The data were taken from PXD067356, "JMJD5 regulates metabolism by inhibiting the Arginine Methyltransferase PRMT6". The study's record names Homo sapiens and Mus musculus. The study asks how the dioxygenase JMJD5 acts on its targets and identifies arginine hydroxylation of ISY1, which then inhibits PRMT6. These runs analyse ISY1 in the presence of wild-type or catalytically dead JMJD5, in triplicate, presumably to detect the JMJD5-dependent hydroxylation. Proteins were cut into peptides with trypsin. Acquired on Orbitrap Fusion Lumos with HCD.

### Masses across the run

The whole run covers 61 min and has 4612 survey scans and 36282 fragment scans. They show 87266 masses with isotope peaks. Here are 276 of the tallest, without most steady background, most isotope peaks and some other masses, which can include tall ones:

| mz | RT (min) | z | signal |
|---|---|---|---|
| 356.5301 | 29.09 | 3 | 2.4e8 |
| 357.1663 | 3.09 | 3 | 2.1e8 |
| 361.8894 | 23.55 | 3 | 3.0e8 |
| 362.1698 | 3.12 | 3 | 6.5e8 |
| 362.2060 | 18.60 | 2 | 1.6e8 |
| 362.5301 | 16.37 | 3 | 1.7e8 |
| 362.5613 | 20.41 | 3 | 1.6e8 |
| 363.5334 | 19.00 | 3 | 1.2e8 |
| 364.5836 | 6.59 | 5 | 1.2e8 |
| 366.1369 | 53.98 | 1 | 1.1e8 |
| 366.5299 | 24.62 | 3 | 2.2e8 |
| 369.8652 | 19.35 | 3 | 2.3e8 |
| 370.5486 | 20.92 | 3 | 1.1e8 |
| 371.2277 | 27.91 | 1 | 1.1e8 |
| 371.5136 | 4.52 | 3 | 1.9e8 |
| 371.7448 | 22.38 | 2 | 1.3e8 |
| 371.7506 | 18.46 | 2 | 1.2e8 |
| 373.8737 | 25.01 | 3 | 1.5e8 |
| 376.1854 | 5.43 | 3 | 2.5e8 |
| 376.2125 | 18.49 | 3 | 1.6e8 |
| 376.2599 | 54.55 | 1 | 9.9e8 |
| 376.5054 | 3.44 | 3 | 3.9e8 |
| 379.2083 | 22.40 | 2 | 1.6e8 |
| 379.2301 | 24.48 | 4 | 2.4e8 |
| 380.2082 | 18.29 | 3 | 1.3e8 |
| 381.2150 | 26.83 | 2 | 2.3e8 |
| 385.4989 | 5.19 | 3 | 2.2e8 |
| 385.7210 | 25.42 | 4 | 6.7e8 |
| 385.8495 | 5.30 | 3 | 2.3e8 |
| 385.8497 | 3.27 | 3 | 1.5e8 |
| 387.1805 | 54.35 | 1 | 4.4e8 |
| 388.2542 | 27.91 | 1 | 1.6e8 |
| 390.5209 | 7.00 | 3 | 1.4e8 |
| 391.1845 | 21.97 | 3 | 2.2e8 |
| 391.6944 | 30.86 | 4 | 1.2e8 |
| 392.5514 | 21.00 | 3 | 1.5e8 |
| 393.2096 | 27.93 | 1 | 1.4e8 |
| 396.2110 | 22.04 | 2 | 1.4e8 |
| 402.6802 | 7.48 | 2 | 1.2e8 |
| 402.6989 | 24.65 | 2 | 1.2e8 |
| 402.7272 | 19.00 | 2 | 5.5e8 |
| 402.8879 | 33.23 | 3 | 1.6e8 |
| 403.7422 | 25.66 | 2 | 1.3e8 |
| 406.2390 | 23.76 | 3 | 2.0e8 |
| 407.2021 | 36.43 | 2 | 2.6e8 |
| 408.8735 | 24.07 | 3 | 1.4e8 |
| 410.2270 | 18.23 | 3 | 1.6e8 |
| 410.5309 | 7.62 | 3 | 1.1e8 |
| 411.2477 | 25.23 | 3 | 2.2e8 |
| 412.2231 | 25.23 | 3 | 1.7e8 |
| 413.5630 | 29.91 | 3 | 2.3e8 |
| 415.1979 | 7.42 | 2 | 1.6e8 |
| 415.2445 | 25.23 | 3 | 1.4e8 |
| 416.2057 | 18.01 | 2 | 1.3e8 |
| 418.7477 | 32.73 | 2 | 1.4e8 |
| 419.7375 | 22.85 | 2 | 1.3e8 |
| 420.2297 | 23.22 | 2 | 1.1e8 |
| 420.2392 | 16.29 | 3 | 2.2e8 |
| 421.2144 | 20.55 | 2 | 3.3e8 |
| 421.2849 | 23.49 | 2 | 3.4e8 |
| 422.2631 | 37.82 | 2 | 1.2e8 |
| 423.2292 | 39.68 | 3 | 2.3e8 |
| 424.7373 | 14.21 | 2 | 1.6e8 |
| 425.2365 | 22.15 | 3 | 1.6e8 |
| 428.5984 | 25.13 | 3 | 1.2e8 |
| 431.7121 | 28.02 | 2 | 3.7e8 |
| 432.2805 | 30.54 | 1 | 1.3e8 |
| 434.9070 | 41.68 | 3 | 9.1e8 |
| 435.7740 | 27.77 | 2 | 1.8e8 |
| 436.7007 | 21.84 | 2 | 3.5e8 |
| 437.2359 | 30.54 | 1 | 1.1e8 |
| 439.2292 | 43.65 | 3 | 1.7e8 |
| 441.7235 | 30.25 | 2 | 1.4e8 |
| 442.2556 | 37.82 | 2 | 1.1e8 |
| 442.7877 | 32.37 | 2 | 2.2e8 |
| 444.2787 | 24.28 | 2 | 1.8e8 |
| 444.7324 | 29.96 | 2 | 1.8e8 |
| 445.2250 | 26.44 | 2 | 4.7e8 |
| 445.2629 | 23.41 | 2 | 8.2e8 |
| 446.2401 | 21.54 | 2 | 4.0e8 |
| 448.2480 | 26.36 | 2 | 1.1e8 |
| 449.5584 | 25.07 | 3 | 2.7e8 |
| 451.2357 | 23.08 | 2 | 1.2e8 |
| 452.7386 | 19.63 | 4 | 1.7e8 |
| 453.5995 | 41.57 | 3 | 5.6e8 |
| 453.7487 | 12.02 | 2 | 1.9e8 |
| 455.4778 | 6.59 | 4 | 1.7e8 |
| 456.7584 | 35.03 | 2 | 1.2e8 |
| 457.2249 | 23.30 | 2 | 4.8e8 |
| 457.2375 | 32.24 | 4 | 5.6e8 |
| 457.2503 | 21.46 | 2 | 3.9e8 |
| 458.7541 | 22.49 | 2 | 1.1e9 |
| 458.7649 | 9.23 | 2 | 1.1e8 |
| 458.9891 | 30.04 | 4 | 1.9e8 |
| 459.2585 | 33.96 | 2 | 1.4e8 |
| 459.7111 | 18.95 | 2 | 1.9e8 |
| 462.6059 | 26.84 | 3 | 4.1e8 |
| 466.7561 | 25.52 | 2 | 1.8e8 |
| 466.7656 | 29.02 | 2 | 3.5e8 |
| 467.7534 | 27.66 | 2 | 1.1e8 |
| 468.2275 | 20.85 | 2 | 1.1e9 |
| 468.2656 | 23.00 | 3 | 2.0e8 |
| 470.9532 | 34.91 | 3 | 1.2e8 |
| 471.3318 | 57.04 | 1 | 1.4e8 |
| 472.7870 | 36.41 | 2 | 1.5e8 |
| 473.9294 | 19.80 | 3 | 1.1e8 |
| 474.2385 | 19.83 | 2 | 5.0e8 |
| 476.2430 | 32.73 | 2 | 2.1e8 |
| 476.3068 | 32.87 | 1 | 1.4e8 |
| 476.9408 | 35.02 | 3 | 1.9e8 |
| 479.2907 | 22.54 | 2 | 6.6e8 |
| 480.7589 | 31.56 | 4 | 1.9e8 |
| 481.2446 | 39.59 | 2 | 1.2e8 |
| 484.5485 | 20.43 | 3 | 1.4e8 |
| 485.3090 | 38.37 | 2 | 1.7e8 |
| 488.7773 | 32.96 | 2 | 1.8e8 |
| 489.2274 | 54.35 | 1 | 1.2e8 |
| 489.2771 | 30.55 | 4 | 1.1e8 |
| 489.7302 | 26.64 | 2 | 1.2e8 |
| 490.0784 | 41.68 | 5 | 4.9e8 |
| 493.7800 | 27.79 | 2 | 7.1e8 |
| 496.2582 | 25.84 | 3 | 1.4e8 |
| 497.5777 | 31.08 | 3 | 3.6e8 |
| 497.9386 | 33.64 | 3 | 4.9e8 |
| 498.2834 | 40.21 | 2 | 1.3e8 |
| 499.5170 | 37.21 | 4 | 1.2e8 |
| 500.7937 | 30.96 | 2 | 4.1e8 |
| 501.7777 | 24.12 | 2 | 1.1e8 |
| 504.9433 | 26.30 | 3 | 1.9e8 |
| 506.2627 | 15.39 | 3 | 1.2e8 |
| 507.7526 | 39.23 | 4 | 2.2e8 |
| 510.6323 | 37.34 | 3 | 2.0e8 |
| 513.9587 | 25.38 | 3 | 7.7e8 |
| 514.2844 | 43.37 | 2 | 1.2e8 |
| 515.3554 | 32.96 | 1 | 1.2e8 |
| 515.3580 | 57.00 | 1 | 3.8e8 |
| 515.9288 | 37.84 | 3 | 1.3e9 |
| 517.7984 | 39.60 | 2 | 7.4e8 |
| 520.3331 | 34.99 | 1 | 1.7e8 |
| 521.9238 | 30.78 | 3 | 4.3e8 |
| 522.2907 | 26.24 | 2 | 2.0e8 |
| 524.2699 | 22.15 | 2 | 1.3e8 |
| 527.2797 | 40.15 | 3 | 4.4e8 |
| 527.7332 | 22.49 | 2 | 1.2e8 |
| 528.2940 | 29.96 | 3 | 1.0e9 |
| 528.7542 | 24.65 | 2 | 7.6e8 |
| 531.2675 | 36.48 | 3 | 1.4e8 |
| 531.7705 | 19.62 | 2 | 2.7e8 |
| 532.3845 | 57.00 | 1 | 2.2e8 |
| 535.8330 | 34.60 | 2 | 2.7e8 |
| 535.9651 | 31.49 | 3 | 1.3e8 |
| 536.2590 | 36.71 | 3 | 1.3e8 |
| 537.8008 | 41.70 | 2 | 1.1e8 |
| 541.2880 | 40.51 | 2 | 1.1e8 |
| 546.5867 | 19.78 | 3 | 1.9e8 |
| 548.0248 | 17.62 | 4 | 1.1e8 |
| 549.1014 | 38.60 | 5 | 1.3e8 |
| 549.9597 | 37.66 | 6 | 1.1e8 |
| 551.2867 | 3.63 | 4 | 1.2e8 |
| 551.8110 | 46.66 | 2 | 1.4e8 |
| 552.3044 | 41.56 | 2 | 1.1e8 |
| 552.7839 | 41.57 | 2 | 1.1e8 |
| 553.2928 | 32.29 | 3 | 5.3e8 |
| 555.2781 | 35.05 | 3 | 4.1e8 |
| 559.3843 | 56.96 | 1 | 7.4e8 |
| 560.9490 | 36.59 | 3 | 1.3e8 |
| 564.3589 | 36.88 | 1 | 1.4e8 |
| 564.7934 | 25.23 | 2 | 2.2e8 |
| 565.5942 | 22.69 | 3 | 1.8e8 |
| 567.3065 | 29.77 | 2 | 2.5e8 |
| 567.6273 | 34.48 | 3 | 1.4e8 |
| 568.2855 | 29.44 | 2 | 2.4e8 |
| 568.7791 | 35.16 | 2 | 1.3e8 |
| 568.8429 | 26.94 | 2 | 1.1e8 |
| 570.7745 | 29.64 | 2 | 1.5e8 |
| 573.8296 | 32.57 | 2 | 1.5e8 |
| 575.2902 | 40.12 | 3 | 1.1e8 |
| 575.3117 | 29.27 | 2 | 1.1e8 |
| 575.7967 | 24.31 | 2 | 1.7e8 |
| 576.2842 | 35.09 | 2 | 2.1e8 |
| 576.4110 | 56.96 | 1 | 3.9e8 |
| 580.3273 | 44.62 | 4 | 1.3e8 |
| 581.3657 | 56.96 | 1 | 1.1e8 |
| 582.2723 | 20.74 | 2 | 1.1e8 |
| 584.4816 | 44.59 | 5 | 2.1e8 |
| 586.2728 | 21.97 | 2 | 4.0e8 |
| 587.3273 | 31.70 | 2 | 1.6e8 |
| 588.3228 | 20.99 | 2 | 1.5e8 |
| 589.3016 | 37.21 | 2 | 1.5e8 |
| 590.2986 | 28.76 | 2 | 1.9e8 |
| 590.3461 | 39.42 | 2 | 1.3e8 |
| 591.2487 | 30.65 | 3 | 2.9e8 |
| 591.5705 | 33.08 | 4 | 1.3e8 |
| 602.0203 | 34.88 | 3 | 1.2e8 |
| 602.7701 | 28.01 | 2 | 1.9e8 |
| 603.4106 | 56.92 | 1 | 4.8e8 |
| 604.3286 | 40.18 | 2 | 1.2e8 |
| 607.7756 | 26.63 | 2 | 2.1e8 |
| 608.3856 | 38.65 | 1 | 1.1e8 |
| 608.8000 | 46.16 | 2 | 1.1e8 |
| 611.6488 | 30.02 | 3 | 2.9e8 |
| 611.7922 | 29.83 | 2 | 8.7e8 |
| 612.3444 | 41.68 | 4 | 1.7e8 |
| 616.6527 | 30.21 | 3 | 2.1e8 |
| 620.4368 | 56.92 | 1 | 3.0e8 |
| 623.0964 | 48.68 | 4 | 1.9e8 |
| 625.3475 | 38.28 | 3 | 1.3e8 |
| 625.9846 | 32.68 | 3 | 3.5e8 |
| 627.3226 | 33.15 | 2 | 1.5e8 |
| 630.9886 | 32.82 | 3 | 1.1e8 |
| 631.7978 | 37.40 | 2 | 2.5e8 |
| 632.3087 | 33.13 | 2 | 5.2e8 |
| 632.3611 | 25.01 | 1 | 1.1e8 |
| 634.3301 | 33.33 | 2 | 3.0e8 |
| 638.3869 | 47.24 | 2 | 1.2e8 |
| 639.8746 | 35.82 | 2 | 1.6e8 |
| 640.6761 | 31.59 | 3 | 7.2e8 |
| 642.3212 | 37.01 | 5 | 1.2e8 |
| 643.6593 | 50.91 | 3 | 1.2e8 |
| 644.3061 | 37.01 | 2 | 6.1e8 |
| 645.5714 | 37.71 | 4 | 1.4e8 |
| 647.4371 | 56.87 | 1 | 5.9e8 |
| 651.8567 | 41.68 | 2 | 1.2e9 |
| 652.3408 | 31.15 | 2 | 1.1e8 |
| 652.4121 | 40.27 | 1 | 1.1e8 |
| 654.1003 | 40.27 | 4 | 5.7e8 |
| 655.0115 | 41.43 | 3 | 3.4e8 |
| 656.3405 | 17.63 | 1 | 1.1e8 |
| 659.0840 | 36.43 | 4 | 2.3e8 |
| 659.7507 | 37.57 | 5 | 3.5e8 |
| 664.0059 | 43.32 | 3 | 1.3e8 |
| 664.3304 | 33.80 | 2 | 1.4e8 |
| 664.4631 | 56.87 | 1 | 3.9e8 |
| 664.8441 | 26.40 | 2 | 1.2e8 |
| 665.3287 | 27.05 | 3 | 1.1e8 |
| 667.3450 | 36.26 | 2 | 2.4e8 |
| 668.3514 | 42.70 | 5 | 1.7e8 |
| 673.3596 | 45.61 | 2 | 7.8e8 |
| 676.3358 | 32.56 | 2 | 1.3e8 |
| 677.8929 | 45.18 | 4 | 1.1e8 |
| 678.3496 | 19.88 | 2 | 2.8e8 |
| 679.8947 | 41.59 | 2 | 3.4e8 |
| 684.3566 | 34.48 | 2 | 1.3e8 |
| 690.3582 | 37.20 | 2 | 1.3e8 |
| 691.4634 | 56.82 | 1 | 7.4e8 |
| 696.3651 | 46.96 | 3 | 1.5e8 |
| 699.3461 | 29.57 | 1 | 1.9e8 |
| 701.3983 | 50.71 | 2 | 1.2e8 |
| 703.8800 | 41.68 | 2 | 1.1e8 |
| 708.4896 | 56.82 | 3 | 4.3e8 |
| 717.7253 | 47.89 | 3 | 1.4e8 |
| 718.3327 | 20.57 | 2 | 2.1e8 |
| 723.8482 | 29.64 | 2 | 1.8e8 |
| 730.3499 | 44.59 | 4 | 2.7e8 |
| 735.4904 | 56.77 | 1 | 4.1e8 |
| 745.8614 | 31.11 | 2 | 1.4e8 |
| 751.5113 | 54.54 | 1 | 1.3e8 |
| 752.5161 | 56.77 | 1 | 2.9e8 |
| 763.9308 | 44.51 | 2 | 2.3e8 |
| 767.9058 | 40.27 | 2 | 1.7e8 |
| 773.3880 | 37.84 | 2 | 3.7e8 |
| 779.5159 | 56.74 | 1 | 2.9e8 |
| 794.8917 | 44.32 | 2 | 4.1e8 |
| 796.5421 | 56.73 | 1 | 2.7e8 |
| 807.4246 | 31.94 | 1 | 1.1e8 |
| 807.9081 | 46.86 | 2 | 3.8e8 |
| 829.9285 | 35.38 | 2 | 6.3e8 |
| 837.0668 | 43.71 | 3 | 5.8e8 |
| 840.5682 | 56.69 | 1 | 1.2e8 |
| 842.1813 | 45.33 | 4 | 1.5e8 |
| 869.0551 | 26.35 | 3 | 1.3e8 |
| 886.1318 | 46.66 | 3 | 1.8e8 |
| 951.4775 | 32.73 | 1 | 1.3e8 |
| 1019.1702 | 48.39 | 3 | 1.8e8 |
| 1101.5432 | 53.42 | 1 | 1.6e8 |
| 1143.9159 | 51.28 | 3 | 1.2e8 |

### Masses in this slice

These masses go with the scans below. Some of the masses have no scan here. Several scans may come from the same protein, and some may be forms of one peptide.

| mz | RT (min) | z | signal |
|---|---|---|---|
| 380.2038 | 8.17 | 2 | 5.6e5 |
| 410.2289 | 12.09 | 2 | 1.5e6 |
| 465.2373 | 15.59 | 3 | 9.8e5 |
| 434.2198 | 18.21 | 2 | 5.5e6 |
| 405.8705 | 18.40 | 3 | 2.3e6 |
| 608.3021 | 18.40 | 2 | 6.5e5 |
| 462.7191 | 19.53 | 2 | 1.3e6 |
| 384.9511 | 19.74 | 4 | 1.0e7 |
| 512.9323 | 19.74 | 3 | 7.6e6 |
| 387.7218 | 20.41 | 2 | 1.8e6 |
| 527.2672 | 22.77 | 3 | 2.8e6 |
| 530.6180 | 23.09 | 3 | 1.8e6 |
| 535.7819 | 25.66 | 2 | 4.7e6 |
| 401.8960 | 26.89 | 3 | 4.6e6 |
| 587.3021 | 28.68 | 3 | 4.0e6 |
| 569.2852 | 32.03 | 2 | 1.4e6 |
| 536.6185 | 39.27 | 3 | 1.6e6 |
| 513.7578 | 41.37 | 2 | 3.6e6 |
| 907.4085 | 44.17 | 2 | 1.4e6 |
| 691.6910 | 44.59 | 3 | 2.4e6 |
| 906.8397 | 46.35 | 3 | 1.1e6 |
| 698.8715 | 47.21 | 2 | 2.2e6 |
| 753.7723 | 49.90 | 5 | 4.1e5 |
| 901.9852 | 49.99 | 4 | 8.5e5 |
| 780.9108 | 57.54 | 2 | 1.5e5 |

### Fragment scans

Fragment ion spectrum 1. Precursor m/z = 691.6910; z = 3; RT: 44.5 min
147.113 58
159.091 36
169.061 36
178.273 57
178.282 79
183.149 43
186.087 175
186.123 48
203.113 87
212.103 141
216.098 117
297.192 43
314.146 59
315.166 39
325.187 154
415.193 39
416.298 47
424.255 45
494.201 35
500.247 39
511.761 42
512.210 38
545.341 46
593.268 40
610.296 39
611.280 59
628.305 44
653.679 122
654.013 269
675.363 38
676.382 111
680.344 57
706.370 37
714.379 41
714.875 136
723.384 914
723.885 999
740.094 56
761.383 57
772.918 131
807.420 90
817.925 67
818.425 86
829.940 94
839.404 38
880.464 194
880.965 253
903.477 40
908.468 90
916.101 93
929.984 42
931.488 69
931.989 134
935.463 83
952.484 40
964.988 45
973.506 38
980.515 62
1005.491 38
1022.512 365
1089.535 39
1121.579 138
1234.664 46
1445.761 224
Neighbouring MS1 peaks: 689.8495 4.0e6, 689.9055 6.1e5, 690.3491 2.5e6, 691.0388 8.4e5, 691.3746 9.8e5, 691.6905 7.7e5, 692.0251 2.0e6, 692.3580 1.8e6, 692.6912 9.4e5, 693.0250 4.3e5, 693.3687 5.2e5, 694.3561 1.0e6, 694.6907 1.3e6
Candidate: GAGQTNVPNLVNTMMELRK
How sure: near certain, 99%
Source protein: Chromodomain-helicase-DNA-binding protein 9 (CHD9, Q3L8U1)
Peak assignments: {"147.113": "y1", "416.298": "y3", "545.341": "y4", "676.382": "y5", "807.420": "y6", "908.468": "y7", "1022.512": "y8", "511.761": "y8(2+)", "1121.579": "y9", "1234.664": "y10", "1445.761": "y12", "723.384": "y12(2+)", "772.918": "y13(2+)", "829.940": "y14(2+)", "880.464": "y15(2+)", "186.087": "b3", "314.146": "b4", "415.193": "b5", "628.305": "b7", "839.404": "b9", "952.484": "b10", "1005.491": "y8-17", "714.379": "y12-18(2+)", "714.875": "y12-17(2+)", "512.210": "b6-17", "610.296": "b7-18", "611.280": "b7-17", "935.463": "b10-17", "212.103": "int. PN", "216.098": "int. TN", "315.166": "int. TNV", "325.187": "int. PNL", "424.255": "int. VPNL", "723.885": "y12(2+) M+1", "880.965": "y15(2+) M+1"}

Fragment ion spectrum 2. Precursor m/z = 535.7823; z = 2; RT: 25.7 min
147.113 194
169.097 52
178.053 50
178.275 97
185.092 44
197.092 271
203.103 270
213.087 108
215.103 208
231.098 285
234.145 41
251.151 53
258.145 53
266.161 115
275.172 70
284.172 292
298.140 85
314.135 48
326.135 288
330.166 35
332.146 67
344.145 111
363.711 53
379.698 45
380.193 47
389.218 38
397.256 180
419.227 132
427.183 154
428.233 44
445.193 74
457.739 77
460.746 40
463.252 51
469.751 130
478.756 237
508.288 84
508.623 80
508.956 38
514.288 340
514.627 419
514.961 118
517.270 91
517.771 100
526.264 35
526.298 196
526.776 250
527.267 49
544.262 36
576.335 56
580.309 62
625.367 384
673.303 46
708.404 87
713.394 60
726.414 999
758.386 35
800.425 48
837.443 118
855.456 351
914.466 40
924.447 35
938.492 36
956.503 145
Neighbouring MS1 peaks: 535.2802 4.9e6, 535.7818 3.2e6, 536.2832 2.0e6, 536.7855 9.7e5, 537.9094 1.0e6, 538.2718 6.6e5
Candidate: (carb)-LNSHLSAASK
How sure: toss-up, 40%
Source protein: Meiosis-specific coiled-coil domain-containing protein MEIOC (MEIOC, A2RUB1), if the peptide is right
Peak assignments: {"147.113": "y1", "234.145": "y2", "463.252": "y5", "576.335": "y6", "713.394": "y7", "800.425": "y8", "914.466": "y9", "457.739": "y9(2+)", "924.447": "b9", "526.776": "parent-18(2+)", "527.267": "parent-17(2+)"}

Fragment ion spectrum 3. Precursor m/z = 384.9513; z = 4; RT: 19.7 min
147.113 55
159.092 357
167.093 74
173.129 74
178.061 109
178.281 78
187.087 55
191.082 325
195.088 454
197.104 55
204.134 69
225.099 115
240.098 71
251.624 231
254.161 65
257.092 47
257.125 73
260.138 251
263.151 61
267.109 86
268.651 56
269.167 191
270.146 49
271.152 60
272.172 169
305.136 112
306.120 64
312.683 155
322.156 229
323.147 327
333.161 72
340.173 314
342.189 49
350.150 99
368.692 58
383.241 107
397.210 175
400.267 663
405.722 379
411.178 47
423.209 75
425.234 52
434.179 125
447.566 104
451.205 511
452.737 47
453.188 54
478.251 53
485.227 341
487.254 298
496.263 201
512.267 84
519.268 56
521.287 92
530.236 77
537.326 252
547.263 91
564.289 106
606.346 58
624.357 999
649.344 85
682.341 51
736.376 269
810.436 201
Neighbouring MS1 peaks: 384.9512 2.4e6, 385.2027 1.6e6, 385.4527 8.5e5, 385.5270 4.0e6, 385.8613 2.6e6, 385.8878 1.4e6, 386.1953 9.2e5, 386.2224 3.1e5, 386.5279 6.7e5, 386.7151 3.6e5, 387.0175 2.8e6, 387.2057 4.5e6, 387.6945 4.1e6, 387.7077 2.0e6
Candidate: GHQQLYWSHPRK
How sure: near certain, 99%
Source protein: Small ribosomal subunit protein uS14 (RPS29, P62273)
Peak assignments: {"147.113": "y1", "400.267": "y3", "537.326": "y4", "269.167": "y4(2+)", "624.357": "y5", "312.683": "y5(2+)", "810.436": "y6", "405.722": "y6(2+)", "487.254": "y7(2+)", "195.088": "b2", "323.147": "b3", "451.205": "b4", "564.289": "b5", "383.241": "y3-17", "606.346": "y5-18", "397.210": "y6-17(2+)", "478.251": "y7-18(2+)", "305.136": "b3-18", "306.120": "b3-17", "434.179": "b4-17", "547.263": "b5-17", "167.093": "a2", "423.209": "a4", "197.104": "int. SH-28", "225.099": "int. SH", "254.161": "int. PR", "257.125": "int. QQ", "322.156": "int. YW-28", "350.150": "int. YW", "411.178": "int. WSH", "159.092": "imm(W)"}

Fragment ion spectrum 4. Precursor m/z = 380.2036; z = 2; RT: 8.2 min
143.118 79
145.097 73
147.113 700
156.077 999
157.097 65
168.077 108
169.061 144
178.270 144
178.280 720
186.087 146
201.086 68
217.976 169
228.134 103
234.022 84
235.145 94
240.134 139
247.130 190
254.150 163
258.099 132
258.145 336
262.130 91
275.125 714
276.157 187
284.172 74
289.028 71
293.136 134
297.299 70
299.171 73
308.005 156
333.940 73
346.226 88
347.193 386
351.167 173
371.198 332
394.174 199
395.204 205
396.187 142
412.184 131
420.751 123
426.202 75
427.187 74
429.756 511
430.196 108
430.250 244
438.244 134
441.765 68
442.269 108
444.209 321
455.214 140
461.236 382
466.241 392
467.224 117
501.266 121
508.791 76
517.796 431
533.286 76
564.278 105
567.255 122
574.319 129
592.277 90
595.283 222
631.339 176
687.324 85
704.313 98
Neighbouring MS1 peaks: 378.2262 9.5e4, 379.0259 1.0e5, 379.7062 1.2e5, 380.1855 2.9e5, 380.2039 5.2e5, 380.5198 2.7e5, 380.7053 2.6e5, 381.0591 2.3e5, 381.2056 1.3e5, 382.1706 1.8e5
Candidate: QGLNAEK
How sure: near certain, 99%
Source protein: Protein WWC2 (WWC2, Q6AWC2)
Peak assignments: {"147.113": "y1", "276.157": "y2", "347.193": "y3", "461.236": "y4", "574.319": "y5", "631.339": "y6", "186.087": "b2", "299.171": "b3", "258.145": "y2-18", "444.209": "y4-17", "168.077": "b2-18", "169.061": "b2-17", "395.204": "b4-18", "396.187": "b4-17", "466.241": "b5-18", "467.224": "b5-17", "595.283": "b6-18", "371.198": "parent-18(2+)"}

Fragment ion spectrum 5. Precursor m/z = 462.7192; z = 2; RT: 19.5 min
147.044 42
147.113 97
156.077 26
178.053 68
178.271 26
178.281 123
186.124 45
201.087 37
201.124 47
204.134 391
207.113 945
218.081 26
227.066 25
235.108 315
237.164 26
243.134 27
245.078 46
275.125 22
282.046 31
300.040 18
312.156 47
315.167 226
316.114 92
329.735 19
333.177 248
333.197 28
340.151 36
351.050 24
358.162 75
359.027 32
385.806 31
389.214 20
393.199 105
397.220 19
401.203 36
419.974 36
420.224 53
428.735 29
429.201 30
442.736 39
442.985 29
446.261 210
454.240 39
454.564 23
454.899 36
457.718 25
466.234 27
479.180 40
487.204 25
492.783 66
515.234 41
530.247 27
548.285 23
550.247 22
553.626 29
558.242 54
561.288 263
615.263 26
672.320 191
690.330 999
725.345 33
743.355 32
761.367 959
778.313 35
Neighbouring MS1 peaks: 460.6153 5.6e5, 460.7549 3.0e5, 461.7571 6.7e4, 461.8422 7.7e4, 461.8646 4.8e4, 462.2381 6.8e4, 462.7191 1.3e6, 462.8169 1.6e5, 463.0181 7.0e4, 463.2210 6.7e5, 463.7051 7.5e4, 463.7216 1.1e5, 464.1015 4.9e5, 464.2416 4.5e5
Candidate: YAEDIEGK
How sure: near certain, 99%
Source protein: Chromodomain-helicase-DNA-binding protein 9 (CHD9, Q3L8U1)
Peak assignments: {"147.113": "y1", "204.134": "y2", "333.177": "y3", "446.261": "y4", "561.288": "y5", "690.330": "y6", "761.367": "y7", "235.108": "b2", "479.180": "b4", "186.124": "y2-18", "315.167": "y3-18", "672.320": "y6-18", "743.355": "y7-18", "207.113": "a2", "201.087": "int. AE", "227.066": "int. ED-18", "243.134": "int. IE", "245.078": "int. ED", "316.114": "int. AED", "340.151": "int. EDI-18", "358.162": "int. EDI", "429.201": "int. AEDI", "487.204": "int. EDIE"}

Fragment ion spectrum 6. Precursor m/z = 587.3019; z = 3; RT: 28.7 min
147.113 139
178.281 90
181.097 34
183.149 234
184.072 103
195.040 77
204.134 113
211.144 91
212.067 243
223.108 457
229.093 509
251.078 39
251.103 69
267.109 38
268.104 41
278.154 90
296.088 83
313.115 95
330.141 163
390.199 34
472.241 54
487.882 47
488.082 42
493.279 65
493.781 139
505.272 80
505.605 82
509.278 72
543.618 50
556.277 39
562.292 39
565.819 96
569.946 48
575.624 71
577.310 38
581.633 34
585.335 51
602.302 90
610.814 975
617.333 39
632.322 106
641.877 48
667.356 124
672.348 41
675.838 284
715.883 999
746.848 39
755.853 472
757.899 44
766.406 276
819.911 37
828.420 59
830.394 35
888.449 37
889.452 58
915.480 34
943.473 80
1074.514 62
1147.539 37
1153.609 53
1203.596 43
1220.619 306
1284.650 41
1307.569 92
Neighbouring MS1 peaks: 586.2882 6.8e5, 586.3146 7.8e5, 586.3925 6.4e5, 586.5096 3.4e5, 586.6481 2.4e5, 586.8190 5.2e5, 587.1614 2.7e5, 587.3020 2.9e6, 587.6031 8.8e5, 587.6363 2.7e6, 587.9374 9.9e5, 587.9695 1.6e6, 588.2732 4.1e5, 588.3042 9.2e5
Candidate: NNTPIPYRNQGNLMK
How sure: near certain, 99%
Source protein: Meiosis-specific coiled-coil domain-containing protein MEIOC (MEIOC, A2RUB1)
Peak assignments: {"147.113": "y1", "278.154": "y2", "1220.619": "y10", "610.814": "y10(2+)", "667.356": "y11(2+)", "715.883": "y12(2+)", "766.406": "y13(2+)", "229.093": "b2", "330.141": "b3", "943.473": "y8-17", "472.241": "y8-17(2+)", "1203.596": "y10-17", "602.302": "y10-17(2+)", "757.899": "y13-17(2+)", "212.067": "b2-17", "313.115": "b3-17", "581.633": "parent-17(3+)", "183.149": "int. PI-28", "211.144": "int. PI"}

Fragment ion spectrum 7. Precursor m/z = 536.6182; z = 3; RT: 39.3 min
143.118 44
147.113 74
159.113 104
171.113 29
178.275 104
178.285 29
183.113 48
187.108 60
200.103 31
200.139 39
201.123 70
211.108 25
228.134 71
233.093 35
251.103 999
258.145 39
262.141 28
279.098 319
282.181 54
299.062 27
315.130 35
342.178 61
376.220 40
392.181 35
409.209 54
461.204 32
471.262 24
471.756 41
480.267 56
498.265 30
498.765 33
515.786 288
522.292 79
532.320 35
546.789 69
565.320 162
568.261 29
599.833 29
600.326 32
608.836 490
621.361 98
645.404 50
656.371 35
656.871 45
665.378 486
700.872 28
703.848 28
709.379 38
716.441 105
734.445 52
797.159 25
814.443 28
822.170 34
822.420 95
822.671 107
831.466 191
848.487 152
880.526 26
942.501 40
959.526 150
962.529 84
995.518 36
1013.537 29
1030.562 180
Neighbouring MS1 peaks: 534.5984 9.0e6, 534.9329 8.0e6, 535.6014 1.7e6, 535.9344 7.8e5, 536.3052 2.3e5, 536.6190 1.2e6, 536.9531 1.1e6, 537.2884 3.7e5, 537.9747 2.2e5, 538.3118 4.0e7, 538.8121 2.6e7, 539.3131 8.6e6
Candidate: DYLSVAQDALRTQK
How sure: near certain, 99%
Source protein: Protein WWC2 (WWC2, Q6AWC2)
Peak assignments: {"147.113": "y1", "376.220": "y3", "532.320": "y4", "645.404": "y5", "716.441": "y6", "831.466": "y7", "959.526": "y8", "480.267": "y8(2+)", "1030.562": "y9", "515.786": "y9(2+)", "565.320": "y10(2+)", "608.836": "y11(2+)", "665.378": "y12(2+)", "279.098": "b2", "392.181": "b3", "258.145": "y2-17", "814.443": "y7-17", "942.501": "y8-17", "471.262": "y8-18(2+)", "471.756": "y8-17(2+)", "1013.537": "y9-17", "599.833": "y11-18(2+)", "600.326": "y11-17(2+)", "656.371": "y12-18(2+)", "656.871": "y12-17(2+)", "461.204": "b4-18", "251.103": "a2", "143.118": "int. VA-28", "159.113": "int. SV-28", "171.113": "int. VA", "183.113": "int. LS-18", "187.108": "int. SV", "200.103": "int. AQ", "201.123": "int. LS", "315.130": "int. AQD"}

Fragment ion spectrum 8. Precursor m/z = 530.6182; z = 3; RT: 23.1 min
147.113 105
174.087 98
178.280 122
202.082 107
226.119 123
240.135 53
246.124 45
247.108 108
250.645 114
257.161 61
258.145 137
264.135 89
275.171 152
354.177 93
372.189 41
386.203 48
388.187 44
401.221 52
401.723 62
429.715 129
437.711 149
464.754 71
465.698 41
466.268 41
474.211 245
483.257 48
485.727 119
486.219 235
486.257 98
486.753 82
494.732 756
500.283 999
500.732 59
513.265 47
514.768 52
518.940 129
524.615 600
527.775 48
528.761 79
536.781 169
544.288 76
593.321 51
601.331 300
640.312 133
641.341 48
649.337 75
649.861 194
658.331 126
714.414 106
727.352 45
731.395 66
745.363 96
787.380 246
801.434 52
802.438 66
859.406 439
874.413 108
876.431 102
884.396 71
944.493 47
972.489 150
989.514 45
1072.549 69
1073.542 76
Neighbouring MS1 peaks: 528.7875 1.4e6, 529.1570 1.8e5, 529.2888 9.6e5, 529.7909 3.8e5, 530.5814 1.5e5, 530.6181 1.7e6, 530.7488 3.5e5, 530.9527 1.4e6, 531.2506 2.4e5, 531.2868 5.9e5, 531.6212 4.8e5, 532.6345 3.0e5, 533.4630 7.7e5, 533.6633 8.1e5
Candidate: QYLRNSNLTPQQK
How sure: near certain, 99%
Source protein: Meiosis-specific coiled-coil domain-containing protein MEIOC (MEIOC, A2RUB1)
Peak assignments: {"147.113": "y1", "275.171": "y2", "500.283": "y4", "250.645": "y4(2+)", "601.331": "y5", "714.414": "y6", "593.321": "y10(2+)", "649.861": "y11(2+)", "731.395": "y12(2+)", "876.431": "b7", "989.514": "b8", "257.161": "y2-18", "258.145": "y2-17", "386.203": "y3-17", "483.257": "y4-17", "388.187": "b3-17", "544.288": "b4-17", "745.363": "b6-17", "859.406": "b7-17", "429.715": "b7-18(2+)", "972.489": "b8-17", "486.257": "b8-18(2+)", "486.753": "b8-17(2+)", "1072.549": "b9-18", "1073.542": "b9-17", "536.781": "b9-18(2+)", "649.337": "b11-18(2+)", "264.135": "a2", "524.615": "parent-18(3+)", "174.087": "int. NS-28", "202.082": "int. NS", "226.119": "int. PQ", "354.177": "int. PQQ"}

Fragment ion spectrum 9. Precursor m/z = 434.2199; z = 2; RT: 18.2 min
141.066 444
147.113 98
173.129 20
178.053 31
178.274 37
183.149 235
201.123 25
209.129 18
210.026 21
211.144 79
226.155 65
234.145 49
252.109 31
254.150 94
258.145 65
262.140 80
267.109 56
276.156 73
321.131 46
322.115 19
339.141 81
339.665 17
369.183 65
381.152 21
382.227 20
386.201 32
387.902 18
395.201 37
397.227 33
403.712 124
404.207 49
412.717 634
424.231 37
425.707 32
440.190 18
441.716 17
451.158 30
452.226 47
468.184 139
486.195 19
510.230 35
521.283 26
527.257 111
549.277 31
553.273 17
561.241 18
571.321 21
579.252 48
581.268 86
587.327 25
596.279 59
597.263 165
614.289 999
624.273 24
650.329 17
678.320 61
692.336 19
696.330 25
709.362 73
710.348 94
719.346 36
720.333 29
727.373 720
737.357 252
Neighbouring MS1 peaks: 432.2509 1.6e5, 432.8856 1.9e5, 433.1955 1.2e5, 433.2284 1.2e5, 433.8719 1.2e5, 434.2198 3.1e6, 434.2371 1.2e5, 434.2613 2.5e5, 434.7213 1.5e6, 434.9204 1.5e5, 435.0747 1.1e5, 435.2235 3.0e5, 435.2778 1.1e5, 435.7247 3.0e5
Candidate: no confident match

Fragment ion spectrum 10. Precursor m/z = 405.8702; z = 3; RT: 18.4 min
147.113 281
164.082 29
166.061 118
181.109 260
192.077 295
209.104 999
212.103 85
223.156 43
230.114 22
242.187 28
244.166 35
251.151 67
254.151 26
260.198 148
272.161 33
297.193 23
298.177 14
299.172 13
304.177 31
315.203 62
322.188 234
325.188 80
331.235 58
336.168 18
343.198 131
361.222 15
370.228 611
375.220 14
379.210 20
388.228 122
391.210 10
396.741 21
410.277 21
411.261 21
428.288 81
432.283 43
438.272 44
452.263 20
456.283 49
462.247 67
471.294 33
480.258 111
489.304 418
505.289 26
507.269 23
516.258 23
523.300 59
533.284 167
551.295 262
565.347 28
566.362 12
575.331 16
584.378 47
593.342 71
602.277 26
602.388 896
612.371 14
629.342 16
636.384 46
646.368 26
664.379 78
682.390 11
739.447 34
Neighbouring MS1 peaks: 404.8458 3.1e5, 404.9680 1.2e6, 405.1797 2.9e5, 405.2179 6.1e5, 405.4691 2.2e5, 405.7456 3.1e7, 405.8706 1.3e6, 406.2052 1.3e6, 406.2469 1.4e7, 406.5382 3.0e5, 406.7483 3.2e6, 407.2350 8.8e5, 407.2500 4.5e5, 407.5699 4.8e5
Candidate: DGTRLAGDDAPK
How sure: very likely, 90%
Source protein: Chromodomain-helicase-DNA-binding protein 9 (CHD9, Q3L8U1)
Peak assignments: {"147.113": "y1", "244.166": "y2", "315.203": "y3", "602.277": "y6", "297.193": "y3-18", "298.177": "y3-17"}
Apparently also in the isolation window: AHLGTALK/2 at m/z 405.75, with b2 209.104, y2 260.198, b3 322.188, y3 331.235, b4 379.210, y4 432.283, b5 480.258, y5 489.304, b6 551.295, y6 602.388, b7 664.379, y7 739.447

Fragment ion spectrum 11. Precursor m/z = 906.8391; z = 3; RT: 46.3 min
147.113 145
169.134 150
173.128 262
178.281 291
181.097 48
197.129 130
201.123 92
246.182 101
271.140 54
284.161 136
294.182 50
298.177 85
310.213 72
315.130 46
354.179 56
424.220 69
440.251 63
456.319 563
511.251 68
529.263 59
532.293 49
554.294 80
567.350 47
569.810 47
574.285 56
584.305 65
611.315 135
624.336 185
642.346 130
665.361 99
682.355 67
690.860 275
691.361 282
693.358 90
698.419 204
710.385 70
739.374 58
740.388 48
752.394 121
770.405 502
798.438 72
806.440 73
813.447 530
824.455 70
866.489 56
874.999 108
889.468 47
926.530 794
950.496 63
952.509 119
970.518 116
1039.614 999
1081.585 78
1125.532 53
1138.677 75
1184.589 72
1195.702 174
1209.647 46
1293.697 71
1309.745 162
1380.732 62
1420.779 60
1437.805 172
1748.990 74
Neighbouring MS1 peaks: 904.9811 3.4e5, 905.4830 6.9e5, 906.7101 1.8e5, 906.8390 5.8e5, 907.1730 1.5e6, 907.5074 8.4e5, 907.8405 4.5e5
Candidate: SIPVSGTSIQPTLGANGVILDNQPIVK
How sure: near certain, 99%
Source protein: Chromodomain-helicase-DNA-binding protein 9 (CHD9, Q3L8U1)
Peak assignments: {"147.113": "y1", "246.182": "y2", "456.319": "y4", "698.419": "y6", "813.447": "y7", "926.530": "y8", "1039.614": "y9", "1138.677": "y10", "1195.702": "y11", "1309.745": "y12", "1437.805": "y14", "1748.990": "y17", "874.999": "y17(2+)", "201.123": "b2", "298.177": "b3", "642.346": "b7", "970.518": "b10", "567.350": "y5-17", "1420.779": "y14-17", "866.489": "y17-17(2+)", "624.336": "b7-18", "824.455": "b9-18", "952.509": "b10-18", "173.128": "a2", "169.134": "int. PV-28", "197.129": "int. PV", "271.140": "int. NGV", "284.161": "int. PVS", "310.213": "int. IPV", "440.251": "int. IQPT", "529.263": "int. PVSGTS", "554.294": "int. PTLGAN"}

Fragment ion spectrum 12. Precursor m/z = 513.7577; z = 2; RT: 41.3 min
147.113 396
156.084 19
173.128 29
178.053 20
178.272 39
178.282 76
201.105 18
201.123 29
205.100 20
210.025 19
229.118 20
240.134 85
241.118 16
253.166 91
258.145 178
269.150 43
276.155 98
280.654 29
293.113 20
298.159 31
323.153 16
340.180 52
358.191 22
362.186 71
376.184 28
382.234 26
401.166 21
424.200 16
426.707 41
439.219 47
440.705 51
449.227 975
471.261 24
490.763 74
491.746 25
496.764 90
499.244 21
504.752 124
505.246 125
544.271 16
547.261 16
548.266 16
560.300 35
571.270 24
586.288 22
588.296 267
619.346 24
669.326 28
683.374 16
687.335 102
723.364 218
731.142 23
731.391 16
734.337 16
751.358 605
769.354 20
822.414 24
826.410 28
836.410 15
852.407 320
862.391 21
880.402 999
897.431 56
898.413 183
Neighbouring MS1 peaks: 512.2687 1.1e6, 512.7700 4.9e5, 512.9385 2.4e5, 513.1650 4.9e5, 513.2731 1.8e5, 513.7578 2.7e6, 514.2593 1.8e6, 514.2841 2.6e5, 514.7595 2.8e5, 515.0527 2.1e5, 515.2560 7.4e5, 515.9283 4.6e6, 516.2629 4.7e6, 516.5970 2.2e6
Candidate: unknown

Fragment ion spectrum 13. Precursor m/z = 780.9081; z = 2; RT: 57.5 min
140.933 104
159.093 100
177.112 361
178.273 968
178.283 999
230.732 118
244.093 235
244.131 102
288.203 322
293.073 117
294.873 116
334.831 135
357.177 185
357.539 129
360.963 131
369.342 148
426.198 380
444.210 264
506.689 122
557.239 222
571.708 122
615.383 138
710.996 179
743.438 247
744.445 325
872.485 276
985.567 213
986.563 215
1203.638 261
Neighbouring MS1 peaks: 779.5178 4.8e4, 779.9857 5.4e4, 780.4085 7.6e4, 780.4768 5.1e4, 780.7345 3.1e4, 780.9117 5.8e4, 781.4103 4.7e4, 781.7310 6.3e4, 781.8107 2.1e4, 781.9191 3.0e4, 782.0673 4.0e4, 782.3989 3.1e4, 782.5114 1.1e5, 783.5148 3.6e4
Candidate: QDLMQ(deam)SLAKLQER
How sure: long shot, 20%
Other contenders: QDLMQSLAKLQER with an M+1 precursor, long shot, 10%
The 1 Da shift has two readings: isotope or deamidation.
Source protein: Protein WWC2 (WWC2, Q6AWC2), if the peptide is right
Peak assignments for the first candidate: {"744.445": "y6", "244.093": "b2", "357.177": "b3"}

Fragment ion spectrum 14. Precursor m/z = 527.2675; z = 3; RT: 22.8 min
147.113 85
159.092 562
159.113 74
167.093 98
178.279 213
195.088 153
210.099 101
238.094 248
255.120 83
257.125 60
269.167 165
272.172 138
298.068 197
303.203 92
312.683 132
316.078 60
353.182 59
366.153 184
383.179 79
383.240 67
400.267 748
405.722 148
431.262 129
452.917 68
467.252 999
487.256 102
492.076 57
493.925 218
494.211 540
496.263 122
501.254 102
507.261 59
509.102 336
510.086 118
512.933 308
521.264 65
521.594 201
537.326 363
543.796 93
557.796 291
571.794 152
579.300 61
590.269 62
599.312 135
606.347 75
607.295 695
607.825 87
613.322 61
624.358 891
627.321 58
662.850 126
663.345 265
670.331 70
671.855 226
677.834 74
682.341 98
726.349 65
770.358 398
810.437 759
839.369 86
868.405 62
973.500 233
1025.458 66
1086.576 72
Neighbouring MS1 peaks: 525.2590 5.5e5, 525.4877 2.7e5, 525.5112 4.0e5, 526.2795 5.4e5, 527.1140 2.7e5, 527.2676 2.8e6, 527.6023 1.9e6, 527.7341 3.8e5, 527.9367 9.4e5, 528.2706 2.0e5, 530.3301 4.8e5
Compared with scan 3, this peptide measures about 43.00 Da heavier. Recurring here: scan 3's y3, y4, y4(2+), y5, y5(2+), y6, y6(2+) and y7(2+). Shifted by that mass: that scan's b2 to 238.094, b3 to 366.153, b4 to 494.211, b5 to 607.295.
Candidate: (carb)-GHQQLYWSHPRK
How sure: very likely, 85%
Source protein: Small ribosomal subunit protein uS14 (RPS29, P62273)
Peak assignments: {"147.113": "y1", "400.267": "y3", "537.326": "y4", "269.167": "y4(2+)", "624.358": "y5", "312.683": "y5(2+)", "810.437": "y6", "405.722": "y6(2+)", "973.500": "y7", "487.256": "y7(2+)", "1086.576": "y8", "543.796": "y8(2+)", "607.825": "y9(2+)", "671.855": "y10(2+)", "493.925": "y11(3+)", "238.094": "b2", "366.153": "b3", "494.211": "b4", "607.295": "b5", "770.358": "b6", "383.240": "y3-17", "606.347": "y5-18", "599.312": "y9-17(2+)", "662.850": "y10-18(2+)", "663.345": "y10-17(2+)", "590.269": "b5-17", "1025.458": "b8-18", "210.099": "a2", "579.300": "a5", "521.264": "parent-18(3+)", "521.594": "parent-17(3+)", "257.125": "int. QQ", "159.092": "imm(W)"}

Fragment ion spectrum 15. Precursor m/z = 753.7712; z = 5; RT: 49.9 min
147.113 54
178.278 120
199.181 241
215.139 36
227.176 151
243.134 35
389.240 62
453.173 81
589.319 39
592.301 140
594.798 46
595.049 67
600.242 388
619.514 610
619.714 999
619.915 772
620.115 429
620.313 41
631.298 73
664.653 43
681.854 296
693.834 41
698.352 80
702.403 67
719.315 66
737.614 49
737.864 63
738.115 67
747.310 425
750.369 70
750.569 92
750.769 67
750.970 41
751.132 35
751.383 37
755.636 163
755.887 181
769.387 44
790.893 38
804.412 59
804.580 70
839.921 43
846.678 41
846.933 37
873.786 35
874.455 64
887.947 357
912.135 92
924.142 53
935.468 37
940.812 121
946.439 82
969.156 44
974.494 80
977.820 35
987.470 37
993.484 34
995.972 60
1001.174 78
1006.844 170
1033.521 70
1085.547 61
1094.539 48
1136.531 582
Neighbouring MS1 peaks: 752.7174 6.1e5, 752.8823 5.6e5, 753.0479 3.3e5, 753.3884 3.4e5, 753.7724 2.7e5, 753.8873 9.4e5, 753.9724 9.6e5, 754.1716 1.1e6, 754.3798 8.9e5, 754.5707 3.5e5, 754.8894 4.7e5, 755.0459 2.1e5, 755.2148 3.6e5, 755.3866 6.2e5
Candidate: HGEEFFPTSNSLLHGTHVPSTEEIDRMVIDLEK
How sure: very likely, 90%
Source protein: Pre-mRNA-splicing factor SYF2 (SYF2, O95926)
Peak assignments: {"147.113": "y1", "389.240": "y3", "887.947": "y15(2+)", "592.301": "y15(3+)", "769.387": "y20(3+)", "873.786": "y23(3+)", "940.812": "y25(3+)", "974.494": "y26(3+)", "1006.844": "y27(3+)", "453.173": "b4", "600.242": "b5", "747.310": "b6", "946.439": "b17(2+)", "631.298": "b17(3+)", "995.972": "b18(2+)", "987.470": "b18-17(2+)", "719.315": "a6", "750.369": "parent-17(5+)", "750.569": "parent-17(5+) M+1", "750.769": "parent-17(5+) M+2", "750.970": "parent-17(5+) M+3"}

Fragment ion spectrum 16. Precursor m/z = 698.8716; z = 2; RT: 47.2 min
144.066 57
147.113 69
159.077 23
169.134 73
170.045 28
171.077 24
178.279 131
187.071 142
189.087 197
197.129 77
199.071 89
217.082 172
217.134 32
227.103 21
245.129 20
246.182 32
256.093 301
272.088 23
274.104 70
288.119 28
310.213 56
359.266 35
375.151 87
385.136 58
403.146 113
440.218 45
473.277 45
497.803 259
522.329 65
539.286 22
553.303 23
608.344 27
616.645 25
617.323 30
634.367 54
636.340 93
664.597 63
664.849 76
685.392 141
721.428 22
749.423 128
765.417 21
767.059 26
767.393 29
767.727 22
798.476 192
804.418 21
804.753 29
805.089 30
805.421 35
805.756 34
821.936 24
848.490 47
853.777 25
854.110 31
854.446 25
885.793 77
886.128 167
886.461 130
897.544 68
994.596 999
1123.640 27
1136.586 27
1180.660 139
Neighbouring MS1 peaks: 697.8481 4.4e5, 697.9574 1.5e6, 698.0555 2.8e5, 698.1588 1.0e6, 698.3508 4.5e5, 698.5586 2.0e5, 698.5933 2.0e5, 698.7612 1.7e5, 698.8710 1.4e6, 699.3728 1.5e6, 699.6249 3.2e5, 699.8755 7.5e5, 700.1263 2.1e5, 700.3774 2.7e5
Candidate: DTGEPVIYYLVK
How sure: near certain, 99%
Source protein: Chromodomain-helicase-DNA-binding protein 9 (CHD9, Q3L8U1)
Peak assignments: {"147.113": "y1", "246.182": "y2", "359.266": "y3", "522.329": "y4", "685.392": "y5", "798.476": "y6", "897.544": "y7", "994.596": "y8", "497.803": "y8(2+)", "1123.640": "y9", "1180.660": "y10", "217.082": "b2", "274.104": "b3", "403.146": "b4", "199.071": "b2-18", "256.093": "b3-18", "385.136": "b4-18", "189.087": "a2", "375.151": "a4", "159.077": "int. TG", "169.134": "int. PV-28", "187.071": "int. GE", "197.129": "int. PV", "227.103": "int. EP", "288.119": "int. TGE", "310.213": "int. PVI", "440.218": "int. IYY", "473.277": "int. PVIY", "539.286": "int. VIYY", "553.303": "int. IYYL", "636.340": "int. PVIYY", "749.423": "int. PVIYYL"}

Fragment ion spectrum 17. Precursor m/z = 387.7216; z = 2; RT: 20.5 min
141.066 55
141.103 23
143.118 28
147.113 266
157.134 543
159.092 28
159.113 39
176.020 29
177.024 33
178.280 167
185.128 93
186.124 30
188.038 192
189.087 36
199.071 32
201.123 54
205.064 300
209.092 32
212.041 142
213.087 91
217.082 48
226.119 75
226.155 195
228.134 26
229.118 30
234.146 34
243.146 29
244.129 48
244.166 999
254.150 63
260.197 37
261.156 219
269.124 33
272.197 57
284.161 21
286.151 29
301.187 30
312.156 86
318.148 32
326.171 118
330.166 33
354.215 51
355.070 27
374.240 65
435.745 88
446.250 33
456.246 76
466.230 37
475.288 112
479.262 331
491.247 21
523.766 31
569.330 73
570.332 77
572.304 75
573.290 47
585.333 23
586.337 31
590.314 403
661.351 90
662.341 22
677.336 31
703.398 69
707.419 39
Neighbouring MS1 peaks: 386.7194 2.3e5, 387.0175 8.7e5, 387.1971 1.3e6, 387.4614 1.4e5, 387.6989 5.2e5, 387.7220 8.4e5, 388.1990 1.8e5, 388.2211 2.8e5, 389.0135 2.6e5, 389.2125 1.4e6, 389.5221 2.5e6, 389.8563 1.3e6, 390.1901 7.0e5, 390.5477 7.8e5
Candidate: ALDTLNK
How sure: very likely, 95%
Source protein: Cell division cycle protein 27 homolog (CDC27, P30260) (or a close relative)
Peak assignments: {"147.113": "y1", "261.156": "y2", "374.240": "y3", "475.288": "y4", "590.314": "y5", "703.398": "y6", "185.128": "b2", "243.146": "y2-18", "244.129": "y2-17", "572.304": "y5-18", "573.290": "y5-17", "157.134": "a2", "312.156": "int. LDT-18", "330.166": "int. LDT"}

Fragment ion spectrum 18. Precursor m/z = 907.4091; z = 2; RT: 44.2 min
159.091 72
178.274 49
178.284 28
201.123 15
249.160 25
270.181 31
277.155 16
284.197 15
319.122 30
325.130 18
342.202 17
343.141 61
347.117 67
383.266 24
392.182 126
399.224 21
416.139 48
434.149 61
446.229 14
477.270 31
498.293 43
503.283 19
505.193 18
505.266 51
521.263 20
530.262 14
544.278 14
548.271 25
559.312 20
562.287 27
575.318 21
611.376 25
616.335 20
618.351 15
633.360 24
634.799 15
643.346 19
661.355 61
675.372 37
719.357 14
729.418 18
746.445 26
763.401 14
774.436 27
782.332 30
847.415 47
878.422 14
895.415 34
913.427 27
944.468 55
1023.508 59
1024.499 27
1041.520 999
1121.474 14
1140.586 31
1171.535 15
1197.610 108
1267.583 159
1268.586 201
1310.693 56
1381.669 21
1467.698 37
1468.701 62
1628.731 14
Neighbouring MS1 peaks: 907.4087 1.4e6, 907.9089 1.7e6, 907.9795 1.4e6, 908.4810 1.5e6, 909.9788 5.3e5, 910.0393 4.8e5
Candidate: WC(cam)SLPYEDSTWELK
How sure: very likely, 90%
Source protein: Chromodomain-helicase-DNA-binding protein 9 (CHD9, Q3L8U1) (or a close relative)
Peak assignments: {"575.318": "y4", "763.401": "y6", "878.422": "y7", "1267.583": "y10", "1467.698": "y12", "347.117": "b2", "434.149": "b3", "416.139": "b3-18", "319.122": "a2", "159.091": "imm(W)", "1268.586": "y10 M+1", "1468.701": "y12 M+1"}
Apparently also in the isolation window: LYDILGVPPGASENELK/2 at m/z 907.98, with b2 277.155, b3 392.182, y4 503.283, b4 505.266, b5 618.351, b6 675.372, y6 719.357, b7 774.436, y8 847.415, y9 944.468, y10 1041.520, y11 1140.586, y12 1197.610, y13 1310.693

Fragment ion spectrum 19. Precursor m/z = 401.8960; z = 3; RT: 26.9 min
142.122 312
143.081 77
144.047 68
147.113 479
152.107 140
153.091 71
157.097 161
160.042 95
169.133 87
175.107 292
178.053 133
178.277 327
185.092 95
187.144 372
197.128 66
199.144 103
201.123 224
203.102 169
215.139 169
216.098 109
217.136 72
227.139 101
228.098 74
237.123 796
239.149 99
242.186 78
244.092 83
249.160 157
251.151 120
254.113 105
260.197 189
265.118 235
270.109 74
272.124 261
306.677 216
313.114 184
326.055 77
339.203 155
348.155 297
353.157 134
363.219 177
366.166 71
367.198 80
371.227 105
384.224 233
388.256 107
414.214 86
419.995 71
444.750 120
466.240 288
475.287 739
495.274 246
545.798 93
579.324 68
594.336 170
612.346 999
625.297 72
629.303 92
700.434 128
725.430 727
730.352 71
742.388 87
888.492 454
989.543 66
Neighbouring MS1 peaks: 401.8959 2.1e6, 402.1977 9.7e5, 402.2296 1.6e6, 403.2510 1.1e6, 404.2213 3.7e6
Candidate: LTTYLHSQLK
How sure: near certain, 99%
Source protein: Protein WWC2 (WWC2, Q6AWC2)
Peak assignments: {"147.113": "y1", "260.197": "y2", "388.256": "y3", "475.287": "y4", "612.346": "y5", "306.677": "y5(2+)", "725.430": "y6", "363.219": "y6(2+)", "888.492": "y7", "444.750": "y7(2+)", "989.543": "y8", "495.274": "y8(2+)", "545.798": "y9(2+)", "215.139": "b2", "242.186": "y2-18", "371.227": "y3-17", "594.336": "y5-18", "197.128": "b2-18", "187.144": "a2", "175.107": "int. TT-28", "185.092": "int. TT-18", "203.102": "int. TT", "216.098": "int. SQ", "237.123": "int. TY-28", "251.151": "int. LH", "265.118": "int. TY", "348.155": "int. TTY-18", "353.157": "int. HSQ", "366.166": "int. TTY", "414.214": "int. YLH", "466.240": "int. LHSQ"}

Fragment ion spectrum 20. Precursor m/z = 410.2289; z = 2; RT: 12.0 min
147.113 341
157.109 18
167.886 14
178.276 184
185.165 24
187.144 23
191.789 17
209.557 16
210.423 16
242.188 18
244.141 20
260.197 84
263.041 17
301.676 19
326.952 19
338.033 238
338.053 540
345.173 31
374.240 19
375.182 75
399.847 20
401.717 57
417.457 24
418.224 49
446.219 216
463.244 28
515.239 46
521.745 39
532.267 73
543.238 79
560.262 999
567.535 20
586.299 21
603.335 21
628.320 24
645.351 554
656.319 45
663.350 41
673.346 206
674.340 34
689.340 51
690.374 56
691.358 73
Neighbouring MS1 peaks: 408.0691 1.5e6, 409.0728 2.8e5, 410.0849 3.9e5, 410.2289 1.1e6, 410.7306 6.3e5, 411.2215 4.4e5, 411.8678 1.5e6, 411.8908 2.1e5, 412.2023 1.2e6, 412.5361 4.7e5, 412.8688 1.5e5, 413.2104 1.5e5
Candidate: RSMANLK
How sure: near certain, 99%
Source protein: Protein WWC2 (WWC2, Q6AWC2)
Peak assignments: {"147.113": "y1", "260.197": "y2", "374.240": "y3", "663.350": "y6", "244.141": "b2", "375.182": "b3", "446.219": "b4", "560.262": "b5", "673.346": "b6", "242.188": "y2-18", "543.238": "b5-17", "656.319": "b6-17", "418.224": "a4", "532.267": "a5", "645.351": "a6", "401.717": "parent-17(2+)"}

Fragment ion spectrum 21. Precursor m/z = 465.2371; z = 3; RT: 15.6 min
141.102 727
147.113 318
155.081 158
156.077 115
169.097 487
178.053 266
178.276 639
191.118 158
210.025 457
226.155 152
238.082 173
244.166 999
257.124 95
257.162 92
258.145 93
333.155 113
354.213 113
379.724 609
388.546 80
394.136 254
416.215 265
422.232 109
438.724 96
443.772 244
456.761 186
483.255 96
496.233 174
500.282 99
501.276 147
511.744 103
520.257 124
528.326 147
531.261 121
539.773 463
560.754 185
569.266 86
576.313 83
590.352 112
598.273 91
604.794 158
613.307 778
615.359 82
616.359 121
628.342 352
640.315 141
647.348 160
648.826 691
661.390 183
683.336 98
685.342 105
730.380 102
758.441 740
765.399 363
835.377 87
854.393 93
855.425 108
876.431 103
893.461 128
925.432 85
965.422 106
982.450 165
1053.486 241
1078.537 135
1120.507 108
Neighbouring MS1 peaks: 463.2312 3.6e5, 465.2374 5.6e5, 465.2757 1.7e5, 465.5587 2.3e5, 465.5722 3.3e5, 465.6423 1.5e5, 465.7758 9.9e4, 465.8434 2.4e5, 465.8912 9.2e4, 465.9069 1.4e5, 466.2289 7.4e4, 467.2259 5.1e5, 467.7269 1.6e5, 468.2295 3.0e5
Candidate: unknown

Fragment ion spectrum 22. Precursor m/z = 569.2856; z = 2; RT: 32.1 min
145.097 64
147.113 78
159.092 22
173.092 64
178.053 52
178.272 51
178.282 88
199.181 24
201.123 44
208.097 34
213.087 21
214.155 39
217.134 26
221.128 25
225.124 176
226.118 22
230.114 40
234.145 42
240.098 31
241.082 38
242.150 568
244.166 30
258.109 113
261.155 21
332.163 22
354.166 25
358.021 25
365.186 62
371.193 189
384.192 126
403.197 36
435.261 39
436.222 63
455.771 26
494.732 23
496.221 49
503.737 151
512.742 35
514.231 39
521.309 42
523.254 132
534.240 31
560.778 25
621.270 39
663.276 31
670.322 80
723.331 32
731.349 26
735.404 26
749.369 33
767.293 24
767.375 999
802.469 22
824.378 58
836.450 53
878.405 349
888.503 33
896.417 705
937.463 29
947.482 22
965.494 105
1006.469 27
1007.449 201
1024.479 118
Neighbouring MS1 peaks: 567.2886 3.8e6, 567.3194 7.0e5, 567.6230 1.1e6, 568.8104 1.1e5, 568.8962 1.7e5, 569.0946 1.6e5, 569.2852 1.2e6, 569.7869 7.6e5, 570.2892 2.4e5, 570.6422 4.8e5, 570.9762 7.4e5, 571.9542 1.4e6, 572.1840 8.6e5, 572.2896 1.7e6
Candidate: IQEPFSAMSK
How sure: near certain, 99%
Source protein: Centrosomal protein of 295 kDa (CEP295, Q9C0D2)
Peak assignments: {"147.113": "y1", "234.145": "y2", "365.186": "y3", "436.222": "y4", "523.254": "y5", "670.322": "y6", "767.375": "y7", "384.192": "y7(2+)", "896.417": "y8", "1024.479": "y9", "512.742": "y9(2+)", "242.150": "b2", "371.193": "b3", "749.369": "y7-18", "878.405": "y8-18", "1006.469": "y9-18", "1007.449": "y9-17", "503.737": "y9-18(2+)", "225.124": "b2-17", "354.166": "b3-17", "214.155": "a2", "230.114": "int. QE-28", "240.098": "int. QE-18", "258.109": "int. QE", "332.163": "int. PFS", "403.197": "int. PFSA", "534.240": "int. PFSAM", "621.270": "int. PFSAMS"}
Apparently also in the isolation window: TAETDVLFNK/2 at m/z 569.29, with b2 173.092, y2 261.155, y4 521.309, y6 735.404, y7 836.450, y8 965.494

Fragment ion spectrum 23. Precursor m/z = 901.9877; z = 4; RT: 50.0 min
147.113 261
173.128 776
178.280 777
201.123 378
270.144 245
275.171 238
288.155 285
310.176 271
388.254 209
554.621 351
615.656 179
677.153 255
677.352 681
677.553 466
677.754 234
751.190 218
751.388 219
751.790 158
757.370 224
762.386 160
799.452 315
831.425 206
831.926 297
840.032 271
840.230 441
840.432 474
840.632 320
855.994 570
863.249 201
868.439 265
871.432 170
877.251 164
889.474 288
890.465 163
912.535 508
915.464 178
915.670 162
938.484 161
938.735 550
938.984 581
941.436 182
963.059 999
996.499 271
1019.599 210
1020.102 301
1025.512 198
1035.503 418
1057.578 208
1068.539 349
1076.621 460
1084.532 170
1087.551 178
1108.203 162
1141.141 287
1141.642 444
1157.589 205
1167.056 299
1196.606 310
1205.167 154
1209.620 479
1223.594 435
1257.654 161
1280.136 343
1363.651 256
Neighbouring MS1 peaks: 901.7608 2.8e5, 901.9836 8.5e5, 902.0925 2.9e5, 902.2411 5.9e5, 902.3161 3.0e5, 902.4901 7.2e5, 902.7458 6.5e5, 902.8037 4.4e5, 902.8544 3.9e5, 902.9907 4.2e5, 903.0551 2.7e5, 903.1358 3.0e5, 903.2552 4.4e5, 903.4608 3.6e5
Candidate: SLSFPQHSLAQQENLTILQEQSQIQRVILGAK
How sure: very likely, 90%
Source protein: Centrosomal protein of 295 kDa (CEP295, Q9C0D2)
Peak assignments: {"147.113": "y1", "275.171": "y3", "388.254": "y4", "799.452": "y14(2+)", "855.994": "y15(2+)", "912.535": "y16(2+)", "963.059": "y17(2+)", "1019.599": "y18(2+)", "1076.621": "y19(2+)", "1141.141": "y20(2+)", "1205.167": "y21(2+)", "1057.578": "y28(3+)", "201.123": "b2", "288.155": "b3", "1068.539": "b10", "1196.606": "b11", "270.144": "b3-18", "938.984": "b17-18(2+)", "173.128": "a2", "1020.102": "y18(2+) M+1", "1141.642": "y20(2+) M+1"}

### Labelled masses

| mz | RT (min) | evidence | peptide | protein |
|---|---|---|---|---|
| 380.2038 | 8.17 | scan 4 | QGLNAEK | WWC2 |
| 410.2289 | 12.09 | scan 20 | RSMANLK | WWC2 |
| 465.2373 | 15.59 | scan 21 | unassigned | - |
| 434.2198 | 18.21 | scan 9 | unassigned | - |
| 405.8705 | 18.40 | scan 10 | DGTRLAGDDAPK | CHD9 |
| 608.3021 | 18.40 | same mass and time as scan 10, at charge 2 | DGTRLAGDDAPK | CHD9 |
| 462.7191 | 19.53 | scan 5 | YAEDIEGK | CHD9 |
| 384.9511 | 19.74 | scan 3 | GHQQLYWSHPRK | RPS29 |
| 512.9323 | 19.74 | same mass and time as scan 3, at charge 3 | GHQQLYWSHPRK | RPS29 |
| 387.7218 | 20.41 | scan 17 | ALDTLNK | CDC27 (or a close relative) |
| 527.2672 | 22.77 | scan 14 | (carb)-GHQQLYWSHPRK | RPS29 |
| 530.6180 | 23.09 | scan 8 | QYLRNSNLTPQQK | MEIOC |
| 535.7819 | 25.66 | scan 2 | (carb)-LNSHLSAASK (only a guess) | MEIOC, if the peptide is right |
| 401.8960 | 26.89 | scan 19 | LTTYLHSQLK | WWC2 |
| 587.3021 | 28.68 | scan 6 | NNTPIPYRNQGNLMK | MEIOC |
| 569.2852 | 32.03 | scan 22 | IQEPFSAMSK | CEP295 |
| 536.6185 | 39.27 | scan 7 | DYLSVAQDALRTQK | WWC2 |
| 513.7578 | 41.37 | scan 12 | unassigned | - |
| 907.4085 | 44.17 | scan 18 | WC(cam)SLPYEDSTWELK | CHD9 (or a close relative) |
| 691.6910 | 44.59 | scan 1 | GAGQTNVPNLVNTMMELRK | CHD9 |
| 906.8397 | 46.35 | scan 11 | SIPVSGTSIQPTLGANGVILDNQPIVK | CHD9 |
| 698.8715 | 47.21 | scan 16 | DTGEPVIYYLVK | CHD9 |
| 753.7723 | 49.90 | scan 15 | HGEEFFPTSNSLLHGTHVPSTEEIDRMVIDLEK | SYF2 |
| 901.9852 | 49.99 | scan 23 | SLSFPQHSLAQQENLTILQEQSQIQRVILGAK | CEP295 |
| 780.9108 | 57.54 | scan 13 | QDLMQ(deam)SLAKLQER (only a guess) | WWC2, if the peptide is right |

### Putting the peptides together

- Scans 1, 5, 10, 11, 16 and 18: 6 peptides of Chromodomain-helicase-DNA-binding protein 9 (CHD9, Q3L8U1). These scans cover residues 645-652, 788-813, 1124-1142, 2403-2429 and 2494-2505 of its 2897 residues. 1 of the peptides could also come from a close relative.
- Scans 4, 7, 19 and 20: 4 peptides of Protein WWC2 (WWC2, Q6AWC2). These scans cover residues 102-115, 317-323, 419-428 and 1138-1144 of its 1192 residues. Scan 13 may belong here too.
- Scans 6 and 8: 2 peptides of Meiosis-specific coiled-coil domain-containing protein MEIOC (MEIOC, A2RUB1). These scans cover residues 207-219 and 485-499 of its 952 residues. Scan 2 may belong here too.
- Scans 22 and 23: 2 peptides of Centrosomal protein of 295 kDa (CEP295, Q9C0D2). These scans cover residues 807-816 and 1149-1180 of its 2601 residues.